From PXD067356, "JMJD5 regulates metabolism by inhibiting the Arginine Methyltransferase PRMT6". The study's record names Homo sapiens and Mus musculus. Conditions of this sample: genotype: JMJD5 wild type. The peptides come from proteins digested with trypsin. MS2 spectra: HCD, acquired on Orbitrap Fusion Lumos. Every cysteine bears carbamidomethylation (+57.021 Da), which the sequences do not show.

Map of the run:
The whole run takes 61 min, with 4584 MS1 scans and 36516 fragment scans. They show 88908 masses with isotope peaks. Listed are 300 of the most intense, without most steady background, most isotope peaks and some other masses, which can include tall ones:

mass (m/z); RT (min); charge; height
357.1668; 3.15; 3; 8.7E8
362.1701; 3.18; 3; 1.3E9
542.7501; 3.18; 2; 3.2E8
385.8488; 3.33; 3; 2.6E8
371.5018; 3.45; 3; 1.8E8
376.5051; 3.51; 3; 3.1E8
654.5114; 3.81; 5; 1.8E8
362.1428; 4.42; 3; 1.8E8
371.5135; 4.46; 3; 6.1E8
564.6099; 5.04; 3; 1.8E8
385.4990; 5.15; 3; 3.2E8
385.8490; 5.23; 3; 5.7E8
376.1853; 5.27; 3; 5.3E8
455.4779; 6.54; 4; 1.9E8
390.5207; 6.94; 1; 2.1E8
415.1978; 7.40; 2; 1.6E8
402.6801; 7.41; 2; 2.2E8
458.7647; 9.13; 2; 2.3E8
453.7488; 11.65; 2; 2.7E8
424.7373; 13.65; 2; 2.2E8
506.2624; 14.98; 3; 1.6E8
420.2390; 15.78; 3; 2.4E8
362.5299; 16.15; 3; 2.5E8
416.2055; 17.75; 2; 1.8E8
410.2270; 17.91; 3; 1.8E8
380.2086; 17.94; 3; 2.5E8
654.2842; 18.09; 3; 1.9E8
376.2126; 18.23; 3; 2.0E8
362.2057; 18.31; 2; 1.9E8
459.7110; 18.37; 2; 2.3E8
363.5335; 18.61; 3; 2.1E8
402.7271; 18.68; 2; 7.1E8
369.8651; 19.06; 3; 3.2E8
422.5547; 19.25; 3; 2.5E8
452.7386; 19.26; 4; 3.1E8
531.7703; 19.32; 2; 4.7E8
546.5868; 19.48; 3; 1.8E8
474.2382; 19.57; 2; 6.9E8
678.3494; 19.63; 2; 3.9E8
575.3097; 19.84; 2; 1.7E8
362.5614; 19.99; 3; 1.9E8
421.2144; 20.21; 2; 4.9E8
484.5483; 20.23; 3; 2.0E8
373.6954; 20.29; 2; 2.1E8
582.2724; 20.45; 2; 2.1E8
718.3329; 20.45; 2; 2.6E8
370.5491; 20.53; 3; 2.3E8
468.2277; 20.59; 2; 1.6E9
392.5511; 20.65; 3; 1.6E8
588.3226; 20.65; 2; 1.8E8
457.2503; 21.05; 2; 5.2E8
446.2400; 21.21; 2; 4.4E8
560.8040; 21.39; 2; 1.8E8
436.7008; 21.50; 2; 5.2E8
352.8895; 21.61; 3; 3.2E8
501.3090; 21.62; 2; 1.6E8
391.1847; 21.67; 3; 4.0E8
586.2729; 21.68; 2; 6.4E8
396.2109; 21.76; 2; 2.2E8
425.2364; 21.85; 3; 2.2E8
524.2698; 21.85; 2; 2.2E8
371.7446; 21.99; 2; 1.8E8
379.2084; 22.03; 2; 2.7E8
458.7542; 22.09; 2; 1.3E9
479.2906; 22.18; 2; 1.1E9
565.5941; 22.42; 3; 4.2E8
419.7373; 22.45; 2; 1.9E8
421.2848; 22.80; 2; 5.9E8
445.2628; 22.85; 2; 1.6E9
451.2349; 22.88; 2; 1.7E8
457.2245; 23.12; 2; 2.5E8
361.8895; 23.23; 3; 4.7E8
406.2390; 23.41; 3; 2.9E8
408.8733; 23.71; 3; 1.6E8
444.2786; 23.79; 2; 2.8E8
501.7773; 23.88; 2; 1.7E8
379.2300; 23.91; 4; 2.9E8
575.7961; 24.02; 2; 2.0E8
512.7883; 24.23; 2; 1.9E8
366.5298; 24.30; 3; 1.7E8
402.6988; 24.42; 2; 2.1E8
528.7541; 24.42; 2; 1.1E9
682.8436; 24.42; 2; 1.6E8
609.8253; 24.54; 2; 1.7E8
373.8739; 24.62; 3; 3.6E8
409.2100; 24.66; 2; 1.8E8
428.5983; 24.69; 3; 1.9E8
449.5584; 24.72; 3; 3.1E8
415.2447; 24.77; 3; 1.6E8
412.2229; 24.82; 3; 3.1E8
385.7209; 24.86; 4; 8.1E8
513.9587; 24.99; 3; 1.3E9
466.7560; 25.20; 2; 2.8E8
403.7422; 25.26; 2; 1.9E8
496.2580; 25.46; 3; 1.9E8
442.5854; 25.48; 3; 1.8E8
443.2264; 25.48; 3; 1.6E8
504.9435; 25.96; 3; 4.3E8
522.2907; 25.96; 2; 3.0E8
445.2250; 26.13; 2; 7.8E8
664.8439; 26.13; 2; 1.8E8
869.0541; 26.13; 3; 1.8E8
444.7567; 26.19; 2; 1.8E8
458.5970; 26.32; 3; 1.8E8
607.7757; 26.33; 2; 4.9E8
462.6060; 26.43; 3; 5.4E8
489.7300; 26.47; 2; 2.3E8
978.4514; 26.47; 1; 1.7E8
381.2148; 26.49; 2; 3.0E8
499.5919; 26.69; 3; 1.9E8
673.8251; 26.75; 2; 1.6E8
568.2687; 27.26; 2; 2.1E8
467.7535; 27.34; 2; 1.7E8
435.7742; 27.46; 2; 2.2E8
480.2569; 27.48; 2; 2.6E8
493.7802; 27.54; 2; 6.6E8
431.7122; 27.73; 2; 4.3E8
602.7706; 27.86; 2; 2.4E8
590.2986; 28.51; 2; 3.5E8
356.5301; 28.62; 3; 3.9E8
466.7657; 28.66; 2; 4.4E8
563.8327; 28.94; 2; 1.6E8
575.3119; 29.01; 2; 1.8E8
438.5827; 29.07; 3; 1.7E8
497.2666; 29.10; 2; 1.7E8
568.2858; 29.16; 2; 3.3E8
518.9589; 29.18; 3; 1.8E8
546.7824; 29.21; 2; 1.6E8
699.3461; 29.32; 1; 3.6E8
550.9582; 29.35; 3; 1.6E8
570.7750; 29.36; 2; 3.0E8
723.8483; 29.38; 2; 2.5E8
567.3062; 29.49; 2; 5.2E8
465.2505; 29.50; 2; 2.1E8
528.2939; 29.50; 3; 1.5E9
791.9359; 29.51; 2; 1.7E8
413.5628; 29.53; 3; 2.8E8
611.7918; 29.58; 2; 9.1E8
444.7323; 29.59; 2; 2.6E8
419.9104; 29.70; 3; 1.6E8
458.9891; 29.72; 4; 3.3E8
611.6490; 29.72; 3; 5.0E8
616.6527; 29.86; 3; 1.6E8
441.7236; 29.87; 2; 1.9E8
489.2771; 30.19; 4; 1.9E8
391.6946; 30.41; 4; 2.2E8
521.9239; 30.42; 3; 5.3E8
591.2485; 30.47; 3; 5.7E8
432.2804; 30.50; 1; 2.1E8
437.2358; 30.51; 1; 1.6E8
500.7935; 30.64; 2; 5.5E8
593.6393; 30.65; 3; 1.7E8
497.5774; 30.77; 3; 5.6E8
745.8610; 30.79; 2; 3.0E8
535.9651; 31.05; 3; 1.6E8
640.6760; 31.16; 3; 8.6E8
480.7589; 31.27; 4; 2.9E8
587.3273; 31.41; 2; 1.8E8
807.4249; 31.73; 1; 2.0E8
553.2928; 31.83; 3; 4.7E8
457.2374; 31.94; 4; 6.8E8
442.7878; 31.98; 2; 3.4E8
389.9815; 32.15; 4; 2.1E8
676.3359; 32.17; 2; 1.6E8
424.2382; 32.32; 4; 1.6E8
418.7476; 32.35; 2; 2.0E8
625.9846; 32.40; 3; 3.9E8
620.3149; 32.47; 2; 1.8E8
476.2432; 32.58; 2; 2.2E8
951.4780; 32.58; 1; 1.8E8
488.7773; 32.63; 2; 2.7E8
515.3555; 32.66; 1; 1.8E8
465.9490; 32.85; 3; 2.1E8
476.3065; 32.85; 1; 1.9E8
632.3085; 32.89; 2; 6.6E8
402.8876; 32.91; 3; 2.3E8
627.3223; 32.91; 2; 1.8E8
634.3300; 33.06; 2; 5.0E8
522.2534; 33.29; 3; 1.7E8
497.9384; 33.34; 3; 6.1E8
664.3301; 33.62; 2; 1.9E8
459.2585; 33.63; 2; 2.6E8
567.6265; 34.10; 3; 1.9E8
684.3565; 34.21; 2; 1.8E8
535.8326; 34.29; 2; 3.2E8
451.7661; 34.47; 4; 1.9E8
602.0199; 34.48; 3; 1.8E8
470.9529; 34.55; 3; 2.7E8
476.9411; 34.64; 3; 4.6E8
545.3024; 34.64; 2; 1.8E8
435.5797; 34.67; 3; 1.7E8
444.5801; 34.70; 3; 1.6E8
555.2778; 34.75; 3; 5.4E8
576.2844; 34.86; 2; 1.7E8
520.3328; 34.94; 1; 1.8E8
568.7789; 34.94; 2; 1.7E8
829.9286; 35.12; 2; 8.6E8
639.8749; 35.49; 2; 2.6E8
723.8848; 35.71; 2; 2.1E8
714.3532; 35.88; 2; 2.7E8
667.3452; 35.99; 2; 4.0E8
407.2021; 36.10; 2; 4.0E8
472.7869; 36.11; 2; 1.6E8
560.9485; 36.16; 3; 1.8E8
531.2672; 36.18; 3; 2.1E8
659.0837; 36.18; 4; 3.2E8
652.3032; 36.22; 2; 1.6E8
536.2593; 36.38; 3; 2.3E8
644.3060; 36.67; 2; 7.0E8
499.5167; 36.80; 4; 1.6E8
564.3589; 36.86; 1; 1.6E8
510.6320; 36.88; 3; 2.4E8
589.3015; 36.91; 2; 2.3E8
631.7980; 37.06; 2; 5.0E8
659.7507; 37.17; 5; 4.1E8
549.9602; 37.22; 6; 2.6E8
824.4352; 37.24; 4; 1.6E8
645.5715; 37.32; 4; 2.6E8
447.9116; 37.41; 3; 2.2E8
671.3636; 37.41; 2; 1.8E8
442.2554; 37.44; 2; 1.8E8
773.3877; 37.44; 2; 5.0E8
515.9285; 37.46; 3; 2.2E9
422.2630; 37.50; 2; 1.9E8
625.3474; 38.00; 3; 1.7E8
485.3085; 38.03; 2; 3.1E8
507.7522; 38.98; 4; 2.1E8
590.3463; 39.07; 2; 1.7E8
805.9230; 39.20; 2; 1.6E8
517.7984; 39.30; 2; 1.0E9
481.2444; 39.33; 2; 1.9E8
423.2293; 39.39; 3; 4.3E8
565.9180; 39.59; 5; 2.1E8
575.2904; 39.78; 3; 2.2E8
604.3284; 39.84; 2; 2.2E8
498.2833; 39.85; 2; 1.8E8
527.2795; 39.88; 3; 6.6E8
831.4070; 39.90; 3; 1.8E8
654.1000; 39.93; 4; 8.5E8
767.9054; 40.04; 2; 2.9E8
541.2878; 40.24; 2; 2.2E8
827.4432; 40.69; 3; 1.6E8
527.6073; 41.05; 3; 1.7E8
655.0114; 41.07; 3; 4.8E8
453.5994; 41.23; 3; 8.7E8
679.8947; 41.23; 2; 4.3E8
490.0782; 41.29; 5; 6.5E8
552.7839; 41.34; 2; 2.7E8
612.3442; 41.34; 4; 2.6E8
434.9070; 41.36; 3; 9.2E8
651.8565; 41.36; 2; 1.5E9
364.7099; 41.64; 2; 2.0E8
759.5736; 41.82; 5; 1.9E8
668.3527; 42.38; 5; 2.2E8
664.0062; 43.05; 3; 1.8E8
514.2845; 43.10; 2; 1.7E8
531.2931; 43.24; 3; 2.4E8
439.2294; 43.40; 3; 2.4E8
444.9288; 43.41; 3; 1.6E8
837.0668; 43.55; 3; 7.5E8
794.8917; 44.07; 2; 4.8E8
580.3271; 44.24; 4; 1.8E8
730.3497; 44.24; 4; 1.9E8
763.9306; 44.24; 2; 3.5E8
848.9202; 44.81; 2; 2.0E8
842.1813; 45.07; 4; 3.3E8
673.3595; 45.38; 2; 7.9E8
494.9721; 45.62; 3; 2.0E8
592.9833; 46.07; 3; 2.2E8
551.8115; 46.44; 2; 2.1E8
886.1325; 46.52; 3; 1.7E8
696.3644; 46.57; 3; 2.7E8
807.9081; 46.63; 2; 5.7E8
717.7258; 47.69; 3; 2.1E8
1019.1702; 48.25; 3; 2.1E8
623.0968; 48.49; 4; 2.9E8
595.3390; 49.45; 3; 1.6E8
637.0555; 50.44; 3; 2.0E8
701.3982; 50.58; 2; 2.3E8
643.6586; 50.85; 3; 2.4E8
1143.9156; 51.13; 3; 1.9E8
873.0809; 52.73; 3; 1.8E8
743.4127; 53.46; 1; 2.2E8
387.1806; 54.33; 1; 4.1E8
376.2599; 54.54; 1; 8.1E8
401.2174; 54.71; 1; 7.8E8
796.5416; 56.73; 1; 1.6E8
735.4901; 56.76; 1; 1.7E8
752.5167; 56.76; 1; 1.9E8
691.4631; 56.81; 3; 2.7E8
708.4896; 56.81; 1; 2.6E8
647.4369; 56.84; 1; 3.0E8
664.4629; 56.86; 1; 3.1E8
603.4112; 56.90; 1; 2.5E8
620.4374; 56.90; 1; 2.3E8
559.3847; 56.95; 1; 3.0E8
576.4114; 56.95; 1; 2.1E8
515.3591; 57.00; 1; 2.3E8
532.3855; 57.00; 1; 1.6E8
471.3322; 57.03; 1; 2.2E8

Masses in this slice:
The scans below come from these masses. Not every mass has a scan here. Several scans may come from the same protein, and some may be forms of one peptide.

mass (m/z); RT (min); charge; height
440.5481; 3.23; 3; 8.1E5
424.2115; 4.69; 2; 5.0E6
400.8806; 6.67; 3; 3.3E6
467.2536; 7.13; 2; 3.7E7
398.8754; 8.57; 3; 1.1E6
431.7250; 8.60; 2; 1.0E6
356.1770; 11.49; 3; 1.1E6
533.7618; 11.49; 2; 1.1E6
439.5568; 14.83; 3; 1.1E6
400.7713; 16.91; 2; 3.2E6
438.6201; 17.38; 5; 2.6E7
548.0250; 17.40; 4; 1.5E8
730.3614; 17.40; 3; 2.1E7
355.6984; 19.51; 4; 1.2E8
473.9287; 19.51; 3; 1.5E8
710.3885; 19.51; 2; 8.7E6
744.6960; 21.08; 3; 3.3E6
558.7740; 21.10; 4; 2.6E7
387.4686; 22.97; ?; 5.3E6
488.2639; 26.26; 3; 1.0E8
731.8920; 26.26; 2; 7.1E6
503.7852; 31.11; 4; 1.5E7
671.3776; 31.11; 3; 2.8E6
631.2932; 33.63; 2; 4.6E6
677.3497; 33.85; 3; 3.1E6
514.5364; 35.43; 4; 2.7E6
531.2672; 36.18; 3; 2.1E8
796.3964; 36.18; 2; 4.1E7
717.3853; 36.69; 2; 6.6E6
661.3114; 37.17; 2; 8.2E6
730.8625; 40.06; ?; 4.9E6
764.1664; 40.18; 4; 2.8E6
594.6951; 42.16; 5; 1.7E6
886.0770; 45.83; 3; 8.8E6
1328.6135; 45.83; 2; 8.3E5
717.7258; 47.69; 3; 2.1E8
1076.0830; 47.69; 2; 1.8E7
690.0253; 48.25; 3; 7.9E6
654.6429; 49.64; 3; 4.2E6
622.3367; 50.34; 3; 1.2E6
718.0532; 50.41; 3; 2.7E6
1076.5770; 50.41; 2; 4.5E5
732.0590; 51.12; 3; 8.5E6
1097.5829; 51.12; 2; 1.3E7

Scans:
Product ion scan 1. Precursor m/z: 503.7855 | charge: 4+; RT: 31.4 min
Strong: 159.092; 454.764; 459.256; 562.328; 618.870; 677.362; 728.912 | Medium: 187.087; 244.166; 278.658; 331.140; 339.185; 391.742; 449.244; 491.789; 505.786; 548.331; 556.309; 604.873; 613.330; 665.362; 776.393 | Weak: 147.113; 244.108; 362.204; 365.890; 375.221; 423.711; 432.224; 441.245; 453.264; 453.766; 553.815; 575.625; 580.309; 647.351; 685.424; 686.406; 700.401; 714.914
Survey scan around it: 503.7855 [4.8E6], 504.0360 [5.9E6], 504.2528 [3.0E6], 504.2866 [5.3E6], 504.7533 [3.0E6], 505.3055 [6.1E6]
Candidate: NRGLYRHILLYGPPGTGK, 0.99
What each peak is:
147.11 y1
278.66 y6(2+)
362.20 y4
375.22 b9(3+)
441.25 y5-H2O
449.24 b7(2+)
459.26 y5
505.79 b8(2+)
553.82 b9-NH3(2+)
556.31 y6
562.33 b9(2+)
613.33 y7
618.87 b10(2+)
700.40 b11(2+)
728.91 b12(2+)
776.39 y8

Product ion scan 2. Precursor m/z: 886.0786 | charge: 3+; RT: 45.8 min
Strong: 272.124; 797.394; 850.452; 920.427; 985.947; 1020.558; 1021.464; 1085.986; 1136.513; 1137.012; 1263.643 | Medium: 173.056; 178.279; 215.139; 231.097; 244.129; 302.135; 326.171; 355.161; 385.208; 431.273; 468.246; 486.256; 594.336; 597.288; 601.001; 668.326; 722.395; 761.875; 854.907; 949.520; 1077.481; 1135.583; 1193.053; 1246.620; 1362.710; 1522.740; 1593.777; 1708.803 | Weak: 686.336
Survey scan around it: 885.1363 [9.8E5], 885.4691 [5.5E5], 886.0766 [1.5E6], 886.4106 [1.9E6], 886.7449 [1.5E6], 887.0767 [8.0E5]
Candidate: DGVLTEAMMDACVQDAVQQYRQK, 0.99
What each peak is:
173.06 b2
215.14 int. LT
231.10 int. TE
244.13 a3
272.12 b3
302.14 int. TEA
385.21 b4
431.27 y3
468.25 b5-H2O
486.26 b5
594.34 y4
597.29 b6-H2O
668.33 b7-H2O
686.34 b7
722.40 y5
761.88 y12(2+)
797.39 y13(2+)
850.45 y6
854.91 y14(2+)
920.43 y15(2+)
949.52 y7
985.95 y16(2+)
1020.56 y8
1021.46 y17(2+)
1077.48 y18-NH3(2+)
1085.99 y18(2+)
1135.58 y9
1136.51 y19(2+)
1137.01 y19(2+) iso1
1193.05 y20(2+)
1246.62 y10-NH3
1263.64 y10
1362.71 y11
1522.74 y12
1593.78 y13
1708.80 y14

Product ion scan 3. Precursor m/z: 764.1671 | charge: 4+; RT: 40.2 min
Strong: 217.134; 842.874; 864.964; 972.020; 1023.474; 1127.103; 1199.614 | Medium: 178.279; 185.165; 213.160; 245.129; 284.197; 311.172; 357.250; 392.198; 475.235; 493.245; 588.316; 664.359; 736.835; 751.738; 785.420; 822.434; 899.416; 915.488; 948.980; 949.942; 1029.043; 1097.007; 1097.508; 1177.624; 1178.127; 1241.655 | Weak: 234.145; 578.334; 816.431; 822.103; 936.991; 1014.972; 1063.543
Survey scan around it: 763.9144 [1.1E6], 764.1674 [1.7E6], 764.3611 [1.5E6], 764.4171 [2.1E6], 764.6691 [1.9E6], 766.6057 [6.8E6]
Candidate: LVASSLQTPVNPITGARVAQYEREDPLK via the M+1 peak, 0.90
What each peak is:
185.17 a2
213.16 b2
284.20 b3
311.17 int. PVN
357.25 y3
751.74 y20(3+)
785.42 y21(3+)
816.43 y14(2+)
972.02 y17(2+)
1029.04 y18(2+)
1127.10 y20(2+)
1177.62 y21(2+)
1178.13 y21(2+) iso1
1241.66 y22(2+)

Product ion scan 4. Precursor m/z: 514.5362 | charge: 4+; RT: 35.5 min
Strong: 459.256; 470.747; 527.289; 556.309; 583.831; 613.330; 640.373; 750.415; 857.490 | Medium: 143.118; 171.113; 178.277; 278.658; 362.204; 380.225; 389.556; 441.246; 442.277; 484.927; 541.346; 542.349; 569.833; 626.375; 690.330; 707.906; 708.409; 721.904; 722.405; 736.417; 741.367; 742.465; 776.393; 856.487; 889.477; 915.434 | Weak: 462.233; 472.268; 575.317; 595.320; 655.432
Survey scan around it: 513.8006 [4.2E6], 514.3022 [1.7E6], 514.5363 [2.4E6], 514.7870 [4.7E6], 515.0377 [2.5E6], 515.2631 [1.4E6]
Candidate: no peptide assigned

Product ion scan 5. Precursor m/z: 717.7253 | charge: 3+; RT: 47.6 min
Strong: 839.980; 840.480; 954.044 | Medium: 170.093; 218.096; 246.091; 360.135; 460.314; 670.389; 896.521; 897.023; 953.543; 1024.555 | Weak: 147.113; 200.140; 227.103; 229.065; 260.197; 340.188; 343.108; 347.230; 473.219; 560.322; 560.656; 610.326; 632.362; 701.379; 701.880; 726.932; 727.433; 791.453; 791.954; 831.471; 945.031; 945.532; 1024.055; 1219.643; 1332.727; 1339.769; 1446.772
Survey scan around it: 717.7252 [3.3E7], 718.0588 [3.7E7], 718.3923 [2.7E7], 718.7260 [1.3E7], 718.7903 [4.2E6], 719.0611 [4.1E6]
Candidate: NMNLPEIPRNINIGDISIK, 0.99
What each peak is:
147.11 y1
218.10 a2
227.10 int. PE
229.07 b2-NH3
246.09 b2
260.20 y2
340.19 int. LPE
343.11 b3-NH3
347.23 y3
360.14 b3
460.31 y4
473.22 b4
632.36 y6
670.39 y12(2+)
726.93 y13(2+)
727.43 y7-H2O
791.45 y14(2+)
791.95 y14(2+) iso1
831.47 y15-NH3(2+)
839.98 y15(2+)
840.48 y15(2+) iso1
896.52 y16(2+)
897.02 y16(2+) iso1
945.03 y17-NH3(2+)
945.53 y17-NH3(2+) iso1
953.54 y17(2+)
954.04 y17(2+) iso1
1339.77 y12

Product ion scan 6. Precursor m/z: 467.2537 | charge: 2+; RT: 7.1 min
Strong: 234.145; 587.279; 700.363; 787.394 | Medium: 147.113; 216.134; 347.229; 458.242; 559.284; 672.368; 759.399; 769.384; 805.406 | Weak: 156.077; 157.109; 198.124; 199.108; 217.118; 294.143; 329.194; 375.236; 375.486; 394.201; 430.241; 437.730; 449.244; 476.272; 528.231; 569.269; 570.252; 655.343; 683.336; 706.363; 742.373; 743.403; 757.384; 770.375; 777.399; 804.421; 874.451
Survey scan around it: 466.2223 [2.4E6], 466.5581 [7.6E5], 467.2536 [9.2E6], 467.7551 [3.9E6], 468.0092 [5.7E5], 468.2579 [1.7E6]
Candidate: RATEEISK, 0.99
What each peak is:
147.11 y1
216.13 y2-H2O
217.12 y2-NH3
234.15 y2
294.14 b5(2+)
329.19 b3
347.23 y3
394.20 b7(2+)
476.27 y4
559.28 a5
569.27 b5-H2O
570.25 b5-NH3
587.28 b5
672.37 a6
683.34 b6-NH3
700.36 b6
706.36 y6
759.40 a7
769.38 b7-H2O
770.38 b7-NH3
777.40 y7
787.39 b7

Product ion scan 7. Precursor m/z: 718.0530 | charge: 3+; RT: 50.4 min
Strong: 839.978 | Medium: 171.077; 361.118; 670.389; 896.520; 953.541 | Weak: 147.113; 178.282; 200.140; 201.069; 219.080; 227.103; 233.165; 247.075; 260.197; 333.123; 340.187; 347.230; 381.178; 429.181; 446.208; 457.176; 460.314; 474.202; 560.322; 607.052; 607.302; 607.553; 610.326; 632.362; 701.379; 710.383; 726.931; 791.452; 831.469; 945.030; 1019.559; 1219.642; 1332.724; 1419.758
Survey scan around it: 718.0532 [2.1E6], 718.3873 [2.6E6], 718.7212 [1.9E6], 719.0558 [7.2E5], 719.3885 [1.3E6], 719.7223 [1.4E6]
Relative to scan 5, the neutral mass is about 0.98 Da heavier. Recurring here: that scan's y4, y6, y12(2+), y13(2+), y14(2+), y15(2+), y16(2+) and y17(2+). Shifted by that mass: that scan's b2 to 247.08, b3 to 361.12, b4 to 474.20.
Candidate: N[+0.9840]MNLPEIPRNINIGDISIK, 0.95
What each peak is:
147.11 y1
219.08 a2
227.10 int. PE
247.08 b2
260.20 y2
333.12 a3
340.19 int. LPE
347.23 y3
361.12 b3
446.21 a4
457.18 b4-NH3
460.31 y4
474.20 b4
632.36 y6
670.39 y12(2+)
726.93 y13(2+)
791.45 y14(2+)
831.47 y15-NH3(2+)
839.98 y15(2+)
896.52 y16(2+)
945.03 y17-NH3(2+)
953.54 y17(2+)

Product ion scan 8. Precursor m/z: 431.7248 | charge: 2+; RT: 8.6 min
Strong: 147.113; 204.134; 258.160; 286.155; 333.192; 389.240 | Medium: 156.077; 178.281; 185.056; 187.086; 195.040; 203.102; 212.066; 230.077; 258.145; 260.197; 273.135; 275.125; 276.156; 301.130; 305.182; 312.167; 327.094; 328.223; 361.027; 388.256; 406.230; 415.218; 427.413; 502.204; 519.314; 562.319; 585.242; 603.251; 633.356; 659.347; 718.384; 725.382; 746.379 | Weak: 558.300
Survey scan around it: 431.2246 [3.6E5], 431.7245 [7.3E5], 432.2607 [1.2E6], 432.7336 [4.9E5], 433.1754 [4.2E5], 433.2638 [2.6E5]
Candidate: HYSNTLK, 0.95
What each peak is:
147.11 y1
260.20 y2
273.14 a2
301.13 b2
502.20 b4
562.32 y5
585.24 b5-H2O
603.25 b5
725.38 y6
Apparently also in the isolation window: DNNLTTGK/2 at m/z 431.72, with y2 204.13, b2 230.08, y3 305.18, y4 406.23, y5 519.31, y6 633.36

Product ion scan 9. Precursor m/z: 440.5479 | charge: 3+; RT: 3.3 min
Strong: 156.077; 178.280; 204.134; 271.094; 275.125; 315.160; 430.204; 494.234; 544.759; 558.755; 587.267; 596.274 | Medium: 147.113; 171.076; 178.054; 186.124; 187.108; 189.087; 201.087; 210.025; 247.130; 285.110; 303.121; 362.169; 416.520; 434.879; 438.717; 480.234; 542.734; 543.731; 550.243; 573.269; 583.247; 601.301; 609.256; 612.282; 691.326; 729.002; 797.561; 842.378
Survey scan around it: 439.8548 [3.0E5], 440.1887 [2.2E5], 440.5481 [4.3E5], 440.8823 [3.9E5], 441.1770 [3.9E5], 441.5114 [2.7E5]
Candidate: RNRSDTEQEGK, 0.85
What each peak is:
147.11 y1
186.12 y2-H2O
187.11 y2-NH3
204.13 y2
315.16 b5(2+)
430.20 b7(2+)
494.23 b8(2+)
550.24 b9-NH3(2+)
558.76 b9(2+)
573.27 y10-H2O(2+)
587.27 b10(2+)
612.28 b5-NH3
691.33 y6
842.38 b7-NH3

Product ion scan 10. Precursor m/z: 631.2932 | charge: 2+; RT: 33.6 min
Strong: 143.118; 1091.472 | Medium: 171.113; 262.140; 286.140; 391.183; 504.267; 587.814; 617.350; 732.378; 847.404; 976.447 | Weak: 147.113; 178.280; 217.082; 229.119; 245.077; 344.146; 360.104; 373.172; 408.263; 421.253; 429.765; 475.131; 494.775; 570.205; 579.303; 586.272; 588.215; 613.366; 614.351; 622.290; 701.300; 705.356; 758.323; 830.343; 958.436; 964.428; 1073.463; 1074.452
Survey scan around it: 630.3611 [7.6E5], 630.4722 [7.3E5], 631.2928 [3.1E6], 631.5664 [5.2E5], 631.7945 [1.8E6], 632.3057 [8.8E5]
Candidate: GIDEDDLLEDK, 0.99
What each peak is:
143.12 a2
147.11 y1
171.11 b2
217.08 int. DE-CO
229.12 int. ID
245.08 int. DE
262.14 y2
286.14 b3
344.15 int. DDL
360.10 int. DED
373.17 y3-H2O
391.18 y3
475.13 int. DEDD
504.27 y4
617.35 y5
622.29 prec-H2O(2+)
732.38 y6
758.32 b7
847.40 y7
958.44 y8-H2O
976.45 y8
1073.46 y9-H2O
1074.45 y9-NH3
1091.47 y9

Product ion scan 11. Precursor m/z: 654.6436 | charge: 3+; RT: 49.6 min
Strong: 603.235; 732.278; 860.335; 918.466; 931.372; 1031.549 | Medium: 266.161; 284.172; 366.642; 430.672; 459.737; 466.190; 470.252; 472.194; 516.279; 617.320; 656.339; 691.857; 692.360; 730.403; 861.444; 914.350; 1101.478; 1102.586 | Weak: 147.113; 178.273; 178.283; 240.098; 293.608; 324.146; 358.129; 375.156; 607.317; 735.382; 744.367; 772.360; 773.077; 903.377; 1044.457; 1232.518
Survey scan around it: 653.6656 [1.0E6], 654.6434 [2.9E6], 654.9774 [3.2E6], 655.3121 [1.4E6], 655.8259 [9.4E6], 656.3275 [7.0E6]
Candidate: HGYNMEQALGMLFWHK, 0.99
What each peak is:
147.11 y1
266.16 y2-H2O
284.17 y2
293.61 b5-NH3(2+)
324.15 int. WH
358.13 b6-NH3(2+)
366.64 b6(2+)
430.67 b7(2+)
459.74 y7(2+)
466.19 b8(2+)
470.25 y3
472.19 b4
516.28 y8(2+)
603.24 b5
607.32 y10-NH3(2+)
617.32 y4
730.40 y5
732.28 b6
860.34 b7
861.44 y6
903.38 a8
914.35 b8-NH3
918.47 y7
931.37 b8
1031.55 y8
1044.46 b9
1101.48 b10
1102.59 y9
1232.52 b11

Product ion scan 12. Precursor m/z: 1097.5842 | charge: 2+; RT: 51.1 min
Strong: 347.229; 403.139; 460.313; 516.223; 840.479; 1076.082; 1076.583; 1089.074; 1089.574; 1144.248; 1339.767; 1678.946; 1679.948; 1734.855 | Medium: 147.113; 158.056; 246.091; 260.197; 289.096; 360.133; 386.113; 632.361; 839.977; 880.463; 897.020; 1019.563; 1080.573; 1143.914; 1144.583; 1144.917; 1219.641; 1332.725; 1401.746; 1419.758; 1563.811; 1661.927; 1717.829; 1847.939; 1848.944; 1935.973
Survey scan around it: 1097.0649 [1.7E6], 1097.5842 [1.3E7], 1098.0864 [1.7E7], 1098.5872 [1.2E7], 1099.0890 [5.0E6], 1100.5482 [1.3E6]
Against scan 5, this peptide measures about 43.00 Da heavier. Recurring here: scan 5's y1, y2, y3, y4, y6, y12 and y15(2+). Moved by the same mass: that scan's b2 to 289.10, b3 to 403.14, b4 to 516.22.
Candidate: [+43.0058]-NMNLPEIPRNINIGDISIK, 0.90
What each peak is:
147.11 y1
158.06 b1
246.09 int. MN
260.20 y2
289.10 b2
347.23 y3
386.11 b3-NH3
403.14 b3
460.31 y4
516.22 b4
632.36 y6
839.98 y15(2+)
840.48 y15(2+) iso1
1089.07 prec-NH3(2+)
1089.57 prec-NH3(2+) iso1
1339.77 y12
1661.93 y15-NH3
1678.95 y15
1679.95 y15 iso1
1717.83 b15-NH3
1734.86 b15
1847.94 b16
1848.94 b16 iso1

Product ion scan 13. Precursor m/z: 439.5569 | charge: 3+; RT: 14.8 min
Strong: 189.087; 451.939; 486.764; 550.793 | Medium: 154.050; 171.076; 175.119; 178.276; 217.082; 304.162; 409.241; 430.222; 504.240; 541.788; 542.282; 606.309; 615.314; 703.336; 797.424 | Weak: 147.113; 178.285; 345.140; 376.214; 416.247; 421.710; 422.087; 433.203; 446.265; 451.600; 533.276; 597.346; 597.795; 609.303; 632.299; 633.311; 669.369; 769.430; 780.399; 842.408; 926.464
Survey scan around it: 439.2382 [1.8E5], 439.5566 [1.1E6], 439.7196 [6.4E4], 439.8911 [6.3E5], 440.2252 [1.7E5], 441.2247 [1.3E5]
Candidate: SEQIRAQAEER, 0.99
What each peak is:
175.12 y1
189.09 a2
217.08 b2
304.16 y2
345.14 b3
421.71 y7-NH3(2+)
430.22 y7(2+)
433.20 y3
486.76 y8(2+)
504.24 y4
541.79 y9-H2O(2+)
542.28 y9-NH3(2+)
550.79 y9(2+)
606.31 y10-H2O(2+)
615.31 y10(2+)
632.30 y5
703.34 y6
842.41 y7-NH3

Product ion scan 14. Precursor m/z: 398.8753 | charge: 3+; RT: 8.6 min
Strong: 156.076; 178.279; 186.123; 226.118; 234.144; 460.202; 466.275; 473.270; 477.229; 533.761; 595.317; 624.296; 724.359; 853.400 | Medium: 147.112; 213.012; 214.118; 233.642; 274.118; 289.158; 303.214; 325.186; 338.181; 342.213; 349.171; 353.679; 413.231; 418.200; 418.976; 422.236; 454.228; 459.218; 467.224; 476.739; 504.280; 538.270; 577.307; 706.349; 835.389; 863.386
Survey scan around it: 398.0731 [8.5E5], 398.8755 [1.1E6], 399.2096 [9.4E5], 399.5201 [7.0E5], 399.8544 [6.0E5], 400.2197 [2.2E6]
Candidate: KNVEEEYRK, 0.99
What each peak is:
147.11 y1
186.12 int. NV-CO
214.12 int. NV
226.12 b2-NH3
233.64 y3(2+)
289.16 y4-H2O(2+)
303.21 y2
325.19 b3-NH3
342.21 b3
353.68 y5-H2O(2+)
418.20 y6-H2O(2+)
454.23 b4-NH3
466.28 y3
476.74 y7(2+)
533.76 y8(2+)
577.31 y4-H2O
595.32 y4
706.35 y5-H2O
724.36 y5
835.39 y6-H2O
853.40 y6

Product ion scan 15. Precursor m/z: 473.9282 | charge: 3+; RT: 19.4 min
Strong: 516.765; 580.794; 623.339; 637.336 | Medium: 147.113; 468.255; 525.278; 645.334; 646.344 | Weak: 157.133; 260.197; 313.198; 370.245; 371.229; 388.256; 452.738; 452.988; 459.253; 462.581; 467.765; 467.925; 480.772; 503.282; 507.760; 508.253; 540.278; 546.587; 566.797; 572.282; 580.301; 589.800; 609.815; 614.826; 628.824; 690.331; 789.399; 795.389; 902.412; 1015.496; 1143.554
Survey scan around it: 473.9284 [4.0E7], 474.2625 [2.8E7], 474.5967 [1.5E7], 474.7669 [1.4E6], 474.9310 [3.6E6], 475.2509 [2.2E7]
Candidate: LARQRYEDQLK, 0.99
What each peak is:
147.11 y1
157.13 a2
260.20 y2
313.20 b5(2+)
370.25 y3-H2O
371.23 y3-NH3
388.26 y3
459.25 b7(2+)
467.93 prec-H2O(3+)
468.26 prec-NH3(3+)
503.28 y4
507.76 b8-H2O(2+)
508.25 b8-NH3(2+)
516.77 b8(2+)
540.28 y8(2+)
572.28 b9-NH3(2+)
580.79 b9(2+)
609.82 y9-NH3(2+)
628.82 b10-NH3(2+)
637.34 b10(2+)
645.33 y10-NH3(2+)
795.39 y6
1015.50 b8-NH3
1143.55 b9-NH3

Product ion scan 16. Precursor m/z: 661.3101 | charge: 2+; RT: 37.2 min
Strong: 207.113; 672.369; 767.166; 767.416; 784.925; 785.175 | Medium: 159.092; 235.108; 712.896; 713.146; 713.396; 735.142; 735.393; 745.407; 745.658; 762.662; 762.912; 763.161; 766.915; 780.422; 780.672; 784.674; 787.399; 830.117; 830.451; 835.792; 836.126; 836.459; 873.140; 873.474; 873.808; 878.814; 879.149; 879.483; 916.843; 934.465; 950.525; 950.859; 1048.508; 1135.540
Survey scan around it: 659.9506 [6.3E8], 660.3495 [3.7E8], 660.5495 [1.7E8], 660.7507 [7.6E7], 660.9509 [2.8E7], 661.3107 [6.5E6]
Candidate: WSNFDPTGLER, 0.99
What each peak is:
159.09 imm(W)
672.37 y6
787.40 y7
934.47 y8
1048.51 y9
1135.54 y10

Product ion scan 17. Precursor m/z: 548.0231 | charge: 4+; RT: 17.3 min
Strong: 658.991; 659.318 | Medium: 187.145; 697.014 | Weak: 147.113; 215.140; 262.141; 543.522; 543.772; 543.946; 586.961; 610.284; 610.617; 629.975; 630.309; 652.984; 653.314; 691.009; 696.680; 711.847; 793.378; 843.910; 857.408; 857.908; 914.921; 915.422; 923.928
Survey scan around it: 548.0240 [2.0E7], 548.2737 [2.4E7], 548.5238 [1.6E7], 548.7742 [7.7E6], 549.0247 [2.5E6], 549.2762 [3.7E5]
Candidate: TLSEETRQHQARAQYQDK, 0.90
What each peak is:
147.11 y1
187.15 a2
215.14 b2
262.14 y2
543.52 prec-H2O(4+)
543.77 prec-NH3(4+)
543.95 y13(3+)
586.96 y14(3+)
629.98 y15(3+)
630.31 y15(3+) iso1
658.99 y16(3+)
696.68 y17(3+)
697.01 y17(3+) iso1

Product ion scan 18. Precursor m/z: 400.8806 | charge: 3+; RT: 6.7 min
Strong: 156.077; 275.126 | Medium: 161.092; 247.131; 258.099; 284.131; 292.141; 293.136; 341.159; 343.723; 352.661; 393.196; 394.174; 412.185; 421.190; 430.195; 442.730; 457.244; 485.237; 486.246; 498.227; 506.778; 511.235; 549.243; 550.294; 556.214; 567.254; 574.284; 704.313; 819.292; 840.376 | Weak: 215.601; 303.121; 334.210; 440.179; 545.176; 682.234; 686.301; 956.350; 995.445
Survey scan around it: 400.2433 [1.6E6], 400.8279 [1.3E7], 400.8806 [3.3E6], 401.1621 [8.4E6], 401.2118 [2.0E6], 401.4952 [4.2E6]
Candidate: TSVMDRHARK, 0.90
What each peak is:
161.09 a2
334.21 y5(2+)
457.24 y7(2+)
506.78 y8(2+)
550.29 y9(2+)

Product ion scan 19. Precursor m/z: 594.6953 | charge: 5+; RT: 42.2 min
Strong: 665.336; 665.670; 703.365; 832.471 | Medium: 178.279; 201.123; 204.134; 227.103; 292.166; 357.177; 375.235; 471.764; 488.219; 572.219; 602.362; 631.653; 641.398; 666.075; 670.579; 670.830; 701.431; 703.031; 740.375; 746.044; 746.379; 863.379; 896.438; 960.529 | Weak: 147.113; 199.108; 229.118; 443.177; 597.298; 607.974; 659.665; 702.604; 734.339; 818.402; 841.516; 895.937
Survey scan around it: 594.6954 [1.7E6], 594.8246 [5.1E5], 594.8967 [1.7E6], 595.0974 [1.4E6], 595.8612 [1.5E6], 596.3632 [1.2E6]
Candidate: YKPESEELTAERITEFCHRFLEGK, 0.90
What each peak is:
147.11 y1
204.13 y2
292.17 b2
443.18 int. PESE
572.22 int. PESEE
597.30 y9(2+)
607.97 y14(3+)
631.65 y15(3+)
665.34 y16(3+)
665.67 y16(3+) iso1
703.03 y17(3+)
703.37 y17(3+) iso1
734.34 b6
746.04 y18(3+)
746.38 y18(3+) iso1
863.38 b7

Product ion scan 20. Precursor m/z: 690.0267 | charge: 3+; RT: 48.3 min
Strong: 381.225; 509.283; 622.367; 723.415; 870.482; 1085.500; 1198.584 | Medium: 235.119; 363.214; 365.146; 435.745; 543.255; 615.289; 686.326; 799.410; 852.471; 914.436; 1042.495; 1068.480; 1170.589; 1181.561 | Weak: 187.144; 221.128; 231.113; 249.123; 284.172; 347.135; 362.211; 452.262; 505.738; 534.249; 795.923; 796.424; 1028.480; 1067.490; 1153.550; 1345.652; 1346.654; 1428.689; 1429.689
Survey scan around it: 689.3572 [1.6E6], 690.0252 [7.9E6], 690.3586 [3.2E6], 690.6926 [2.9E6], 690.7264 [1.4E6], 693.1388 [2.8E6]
Candidate: no peptide assigned

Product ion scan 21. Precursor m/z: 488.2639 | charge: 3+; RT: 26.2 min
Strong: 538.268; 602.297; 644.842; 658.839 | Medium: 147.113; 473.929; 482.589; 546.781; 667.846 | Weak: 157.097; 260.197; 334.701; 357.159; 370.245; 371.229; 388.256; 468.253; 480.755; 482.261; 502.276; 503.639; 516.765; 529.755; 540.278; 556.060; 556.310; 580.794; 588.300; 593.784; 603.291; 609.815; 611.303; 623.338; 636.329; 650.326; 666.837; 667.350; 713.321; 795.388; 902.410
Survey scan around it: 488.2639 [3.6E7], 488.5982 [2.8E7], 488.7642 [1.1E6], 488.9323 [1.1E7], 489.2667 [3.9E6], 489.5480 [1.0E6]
Against scan 15, the neutral mass is about 43.01 Da heavier. The peaks in common include scan 15's y1, y2, y3, y6 and y8(2+). Shifted by that mass, divided by the ion's charge: scan 15's b5(2+) to 334.70, b7(2+) to 480.76, b8(2+) to 538.27, b9(2+) to 602.30, b10(2+) to 658.84.
Candidate: [+43.0058]-LARQRYEDQLK, 0.85
What each peak is:
147.11 y1
157.10 b1
260.20 y2
334.70 b5(2+)
370.25 y3-H2O
371.23 y3-NH3
388.26 y3
480.76 b7(2+)
482.26 prec-H2O(3+)
482.59 prec-NH3(3+)
529.76 b8-NH3(2+)
538.27 b8(2+)
540.28 y8(2+)
593.78 b9-NH3(2+)
602.30 b9(2+)
609.82 y9-NH3(2+)
644.84 y10-H2O(2+)
650.33 b10-NH3(2+)
658.84 b10(2+)
795.39 y6

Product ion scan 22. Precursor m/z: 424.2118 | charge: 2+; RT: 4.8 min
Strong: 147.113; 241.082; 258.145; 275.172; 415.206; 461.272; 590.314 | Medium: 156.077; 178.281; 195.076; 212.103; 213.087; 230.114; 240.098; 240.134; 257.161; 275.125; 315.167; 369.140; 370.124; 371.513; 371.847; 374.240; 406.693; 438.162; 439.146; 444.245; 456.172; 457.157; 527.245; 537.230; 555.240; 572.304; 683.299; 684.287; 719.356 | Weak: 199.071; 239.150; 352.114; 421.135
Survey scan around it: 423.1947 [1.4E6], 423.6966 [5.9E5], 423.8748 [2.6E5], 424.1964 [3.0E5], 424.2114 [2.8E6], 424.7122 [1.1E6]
Candidate: QEESVQK, 0.99
What each peak is:
147.11 y1
230.11 a2
240.10 b2-H2O
241.08 b2-NH3
257.16 y2-H2O
258.15 y2-NH3
275.17 y2
315.17 int. SVQ
369.14 b3-H2O
370.12 b3-NH3
374.24 y3
415.21 prec-H2O(2+)
444.25 y4-NH3
456.17 b4-H2O
457.16 b4-NH3
461.27 y4
555.24 b5-H2O
572.30 y5-H2O
590.31 y5
683.30 b6-H2O
684.29 b6-NH3
719.36 y6

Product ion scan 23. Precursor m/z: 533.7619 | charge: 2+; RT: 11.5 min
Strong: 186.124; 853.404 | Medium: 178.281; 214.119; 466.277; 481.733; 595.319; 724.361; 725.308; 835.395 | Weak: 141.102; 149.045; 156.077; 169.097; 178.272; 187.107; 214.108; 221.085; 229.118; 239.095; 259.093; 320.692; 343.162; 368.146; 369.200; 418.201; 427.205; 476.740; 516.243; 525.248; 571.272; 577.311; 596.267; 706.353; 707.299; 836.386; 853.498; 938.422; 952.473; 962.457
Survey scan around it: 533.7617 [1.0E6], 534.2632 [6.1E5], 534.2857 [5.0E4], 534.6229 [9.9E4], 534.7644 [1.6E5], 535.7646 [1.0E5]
Compared with scan 14, the neutral mass is about 128.09 Da lighter. Shared peaks include that scan's y3, y4, y5, y6 and y7(2+). Shifted by that mass: that scan's b3 to 214.12 (b2 here).
Candidate: NVEEEYRK, 0.99
What each peak is:
186.12 a2
214.12 b2
229.12 int. VE
259.09 int. EE
343.16 b3
418.20 y6-H2O(2+)
427.21 y6(2+)
466.28 y3
476.74 y7(2+)
525.25 prec-NH3(2+)
577.31 y4-H2O
595.32 y4
706.35 y5-H2O
724.36 y5
835.40 y6-H2O
853.40 y6
952.47 y7

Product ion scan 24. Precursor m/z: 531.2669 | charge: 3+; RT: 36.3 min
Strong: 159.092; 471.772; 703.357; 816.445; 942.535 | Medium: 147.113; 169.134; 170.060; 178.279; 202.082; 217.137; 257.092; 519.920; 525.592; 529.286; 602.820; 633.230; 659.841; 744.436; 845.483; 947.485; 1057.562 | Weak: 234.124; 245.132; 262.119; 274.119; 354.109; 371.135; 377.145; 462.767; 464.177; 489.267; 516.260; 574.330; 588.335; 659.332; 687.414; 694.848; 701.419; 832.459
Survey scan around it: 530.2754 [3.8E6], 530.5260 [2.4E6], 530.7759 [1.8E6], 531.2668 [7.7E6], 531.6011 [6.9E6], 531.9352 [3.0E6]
Candidate: WSNFDPTGLERAAK, 0.99
What each peak is:
147.11 y1
159.09 imm(W)
202.08 int. SN
234.12 int. NF-CO
262.12 int. NF
274.12 b2
371.14 b3-NH3
377.15 int. NFD
462.77 y9-H2O(2+)
464.18 int. SNFD
471.77 y9(2+)
525.59 prec-NH3(3+)
529.29 y10(2+)
574.33 y5
602.82 y11(2+)
633.23 b5-NH3
659.84 y12(2+)
687.41 y6
694.85 y13-NH3(2+)
703.36 y13(2+)
744.44 y7
845.48 y8
942.54 y9
1057.56 y10

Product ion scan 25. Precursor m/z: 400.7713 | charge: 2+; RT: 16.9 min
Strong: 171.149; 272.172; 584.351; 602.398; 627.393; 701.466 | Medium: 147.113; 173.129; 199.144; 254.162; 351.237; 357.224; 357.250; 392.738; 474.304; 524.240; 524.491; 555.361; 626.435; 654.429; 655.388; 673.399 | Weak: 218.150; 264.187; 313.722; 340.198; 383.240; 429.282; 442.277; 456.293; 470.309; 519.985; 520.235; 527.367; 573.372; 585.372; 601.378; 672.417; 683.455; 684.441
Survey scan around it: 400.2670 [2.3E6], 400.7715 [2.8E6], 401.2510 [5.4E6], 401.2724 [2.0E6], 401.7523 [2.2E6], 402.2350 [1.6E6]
Candidate: VVSRLVK, 0.98
What each peak is:
147.11 y1
171.15 a2
199.14 b2
351.24 y6(2+)
357.22 int. SRL
442.28 b4
456.29 int. VSRL
527.37 a5
555.36 b5
585.37 y5-NH3
602.40 y5
626.44 a6
654.43 b6
683.46 y6-H2O
684.44 y6-NH3
701.47 y6

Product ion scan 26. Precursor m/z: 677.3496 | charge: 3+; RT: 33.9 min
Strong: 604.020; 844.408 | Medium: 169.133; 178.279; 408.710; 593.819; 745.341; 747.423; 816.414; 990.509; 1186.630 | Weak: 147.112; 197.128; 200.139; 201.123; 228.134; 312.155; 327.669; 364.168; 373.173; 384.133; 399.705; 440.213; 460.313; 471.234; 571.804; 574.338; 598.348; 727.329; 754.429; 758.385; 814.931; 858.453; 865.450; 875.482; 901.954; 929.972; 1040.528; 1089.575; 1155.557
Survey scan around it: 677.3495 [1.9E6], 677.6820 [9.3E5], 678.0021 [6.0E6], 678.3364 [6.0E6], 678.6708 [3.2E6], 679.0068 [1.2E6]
Candidate: NLNRCSVPVDQASESLLK, 0.99
What each peak is:
147.11 y1
169.13 int. VP-CO
197.13 int. VP
200.14 a2
201.12 int. SL
228.13 b2
312.16 int. PVD
364.17 b6-H2O(2+)
373.17 b6(2+)
440.21 int. PVDQ
460.31 y4
471.23 b8(2+)
593.82 y11(2+)
727.33 b6-H2O
745.34 b6
747.42 y7
816.41 a7
844.41 b7
858.45 y8-NH3
875.48 y8
901.95 y16(2+)
990.51 y9
1040.53 b9
1089.58 y10
1155.56 b10
1186.63 y11

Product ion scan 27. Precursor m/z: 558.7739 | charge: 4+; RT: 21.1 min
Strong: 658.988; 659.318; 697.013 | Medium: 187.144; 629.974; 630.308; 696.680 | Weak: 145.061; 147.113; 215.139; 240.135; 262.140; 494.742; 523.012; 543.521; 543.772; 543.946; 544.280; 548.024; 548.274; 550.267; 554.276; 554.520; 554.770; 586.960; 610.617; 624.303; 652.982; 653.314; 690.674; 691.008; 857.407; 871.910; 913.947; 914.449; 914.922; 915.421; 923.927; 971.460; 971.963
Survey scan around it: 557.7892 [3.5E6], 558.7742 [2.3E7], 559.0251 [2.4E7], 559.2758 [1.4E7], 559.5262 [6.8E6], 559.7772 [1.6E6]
Relative to scan 17, the neutral mass is about 43.00 Da heavier. Recurring here: that scan's y1, y2, y13(3+), y14(3+), y15(3+), y16(3+) and y17(3+).
Candidate: [+43.0058]-TLSEETRQHQARAQYQDK, 0.85
What each peak is:
145.06 b1
147.11 y1
240.14 b2-H2O
262.14 y2
494.74 b8(2+)
543.95 y13(3+)
544.28 y13(3+) iso1
554.28 y9(2+)
554.52 prec-NH3(4+)
554.77 prec-NH3(4+) iso1
586.96 y14(3+)
629.97 y15(3+)
630.31 y15(3+) iso1
658.99 y16(3+)
659.32 y16(3+) iso1
696.68 y17(3+)
697.01 y17(3+) iso1

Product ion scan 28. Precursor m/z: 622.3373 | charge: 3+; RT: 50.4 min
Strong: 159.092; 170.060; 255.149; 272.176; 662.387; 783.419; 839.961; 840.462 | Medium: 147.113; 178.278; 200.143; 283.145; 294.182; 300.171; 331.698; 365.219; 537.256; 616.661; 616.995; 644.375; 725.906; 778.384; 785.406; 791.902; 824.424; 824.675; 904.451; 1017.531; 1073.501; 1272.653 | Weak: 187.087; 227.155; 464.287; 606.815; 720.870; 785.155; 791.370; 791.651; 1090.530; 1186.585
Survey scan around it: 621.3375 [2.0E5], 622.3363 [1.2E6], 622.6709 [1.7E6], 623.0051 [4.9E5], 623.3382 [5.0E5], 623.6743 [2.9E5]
Candidate: WLDYLRNELPTVAFK, 0.99
What each peak is:
147.11 y1
159.09 imm(W)
272.18 a2
294.18 y2
300.17 b2
331.70 y6(2+)
365.22 y3
464.29 y4
537.26 b8-NH3(2+)
616.66 prec-NH3(3+)
617.00 prec-NH3(3+) iso1
644.38 y11(2+)
662.39 y6
725.91 y12(2+)
783.42 y13(2+)
839.96 y14(2+)
840.46 y14(2+) iso1
1073.50 b8-NH3
1090.53 b8
1186.59 b9-NH3

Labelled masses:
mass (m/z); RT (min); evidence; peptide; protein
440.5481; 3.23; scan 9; RNRSDTEQEGK; THOC5
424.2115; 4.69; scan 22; QEESVQK; ATAD3B (or a close relative)
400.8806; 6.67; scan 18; TSVMDRHARK; RCOR1
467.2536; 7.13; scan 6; RATEEISK; ATAD3B
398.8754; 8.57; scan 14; KNVEEEYRK; MED23
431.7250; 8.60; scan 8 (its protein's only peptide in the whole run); HYSNTLK; FAM161A (rests on one peptide)
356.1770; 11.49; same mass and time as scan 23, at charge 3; NVEEEYRK; MED23
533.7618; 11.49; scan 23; NVEEEYRK; MED23
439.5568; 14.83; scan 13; SEQIRAQAEER; ATAD3B (or a close relative)
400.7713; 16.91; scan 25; VVSRLVK; THOC5
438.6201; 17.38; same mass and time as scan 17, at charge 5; TLSEETRQHQARAQYQDK; ATAD3B (or a close relative)
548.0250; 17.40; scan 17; TLSEETRQHQARAQYQDK; ATAD3B (or a close relative)
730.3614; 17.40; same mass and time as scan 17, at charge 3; TLSEETRQHQARAQYQDK; ATAD3B (or a close relative)
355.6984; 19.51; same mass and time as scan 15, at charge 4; LARQRYEDQLK; ATAD3B (or a close relative)
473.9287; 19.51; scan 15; LARQRYEDQLK; ATAD3B (or a close relative)
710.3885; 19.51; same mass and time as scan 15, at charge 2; LARQRYEDQLK; ATAD3B (or a close relative)
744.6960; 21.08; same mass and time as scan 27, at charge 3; [+43.0058]-TLSEETRQHQARAQYQDK; ATAD3B (or a close relative)
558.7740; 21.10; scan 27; [+43.0058]-TLSEETRQHQARAQYQDK; ATAD3B (or a close relative)
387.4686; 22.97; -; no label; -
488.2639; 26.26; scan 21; [+43.0058]-LARQRYEDQLK; ATAD3B (or a close relative)
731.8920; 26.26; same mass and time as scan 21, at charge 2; [+43.0058]-LARQRYEDQLK; ATAD3B (or a close relative)
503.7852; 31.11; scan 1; NRGLYRHILLYGPPGTGK; ATAD3B (or a close relative)
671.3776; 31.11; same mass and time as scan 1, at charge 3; NRGLYRHILLYGPPGTGK; ATAD3B (or a close relative)
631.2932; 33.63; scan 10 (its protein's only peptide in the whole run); GIDEDDLLEDK; SUPT3H (rests on one peptide)
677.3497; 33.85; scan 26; NLNRCSVPVDQASESLLK; GNL3L
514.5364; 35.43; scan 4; no label; -
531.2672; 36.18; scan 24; WSNFDPTGLERAAK; ATAD3B (or a close relative)
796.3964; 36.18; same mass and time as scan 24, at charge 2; WSNFDPTGLERAAK; ATAD3B (or a close relative)
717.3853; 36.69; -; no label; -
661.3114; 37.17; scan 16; WSNFDPTGLER; ATAD3B (or a close relative)
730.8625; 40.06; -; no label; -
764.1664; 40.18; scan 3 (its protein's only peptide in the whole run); LVASSLQTPVNPITGARVAQYEREDPLK via the M+1 peak; FAM161A (rests on one peptide)
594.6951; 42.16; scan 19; YKPESEELTAERITEFCHRFLEGK; P4HB
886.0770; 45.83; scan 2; DGVLTEAMMDACVQDAVQQYRQK; ATAD3B
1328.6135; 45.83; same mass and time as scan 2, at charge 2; DGVLTEAMMDACVQDAVQQYRQK; ATAD3B
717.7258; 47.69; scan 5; NMNLPEIPRNINIGDISIK; AP3S1
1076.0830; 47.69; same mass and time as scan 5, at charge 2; NMNLPEIPRNINIGDISIK; AP3S1
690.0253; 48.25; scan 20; no label; -
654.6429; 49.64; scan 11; HGYNMEQALGMLFWHK; RCOR1
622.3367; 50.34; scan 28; WLDYLRNELPTVAFK; GNL3L
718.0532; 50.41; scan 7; N[+0.9840]MNLPEIPRNINIGDISIK; AP3S1
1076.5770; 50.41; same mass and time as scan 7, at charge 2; N[+0.9840]MNLPEIPRNINIGDISIK; AP3S1
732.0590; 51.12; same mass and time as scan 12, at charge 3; [+43.0058]-NMNLPEIPRNINIGDISIK; AP3S1
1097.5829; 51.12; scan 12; [+43.0058]-NMNLPEIPRNINIGDISIK; AP3S1

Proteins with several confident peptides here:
- Scans 1, 2, 6, 13, 15, 16, 17, 21, 22, 24 and 27: 9 peptides of ATPase family AAA domain-containing protein 3B (ATAD3B, Q5T9A4). These scans cover residues 47-60, 105-115, 118-146, 159-165, 341-358, 420-427 and 546-568 of its 648 residues. 7 of the peptides could also come from a close relative.
- Scans 3 and 8: 2 peptides of Protein FAM161A (FAM161A, Q3B820). These scans cover residues 10-37 and 571-577 of its 660 residues.
- Scans 9 and 25: 2 peptides of THO complex subunit 5 (THOC5, Q13769). These scans cover residues 25-35 and 515-521 of its 683 residues.
- Scans 11 and 18: 2 peptides of REST corepressor 1 (RCOR1, Q9UKL0). These scans cover residues 160-175 and 243-252 of its 485 residues.
- Scans 14 and 23: 2 peptides of Mediator of RNA polymerase II transcription subunit 23 (MED23, Q9ULK4). These scans cover residues 758-766 of its 1368 residues.
- Scans 26 and 28: 2 peptides of Guanine nucleotide-binding protein-like 3-like protein (GNL3L, Q9NVN8). These scans cover residues 186-200 and 209-226 of its 582 residues.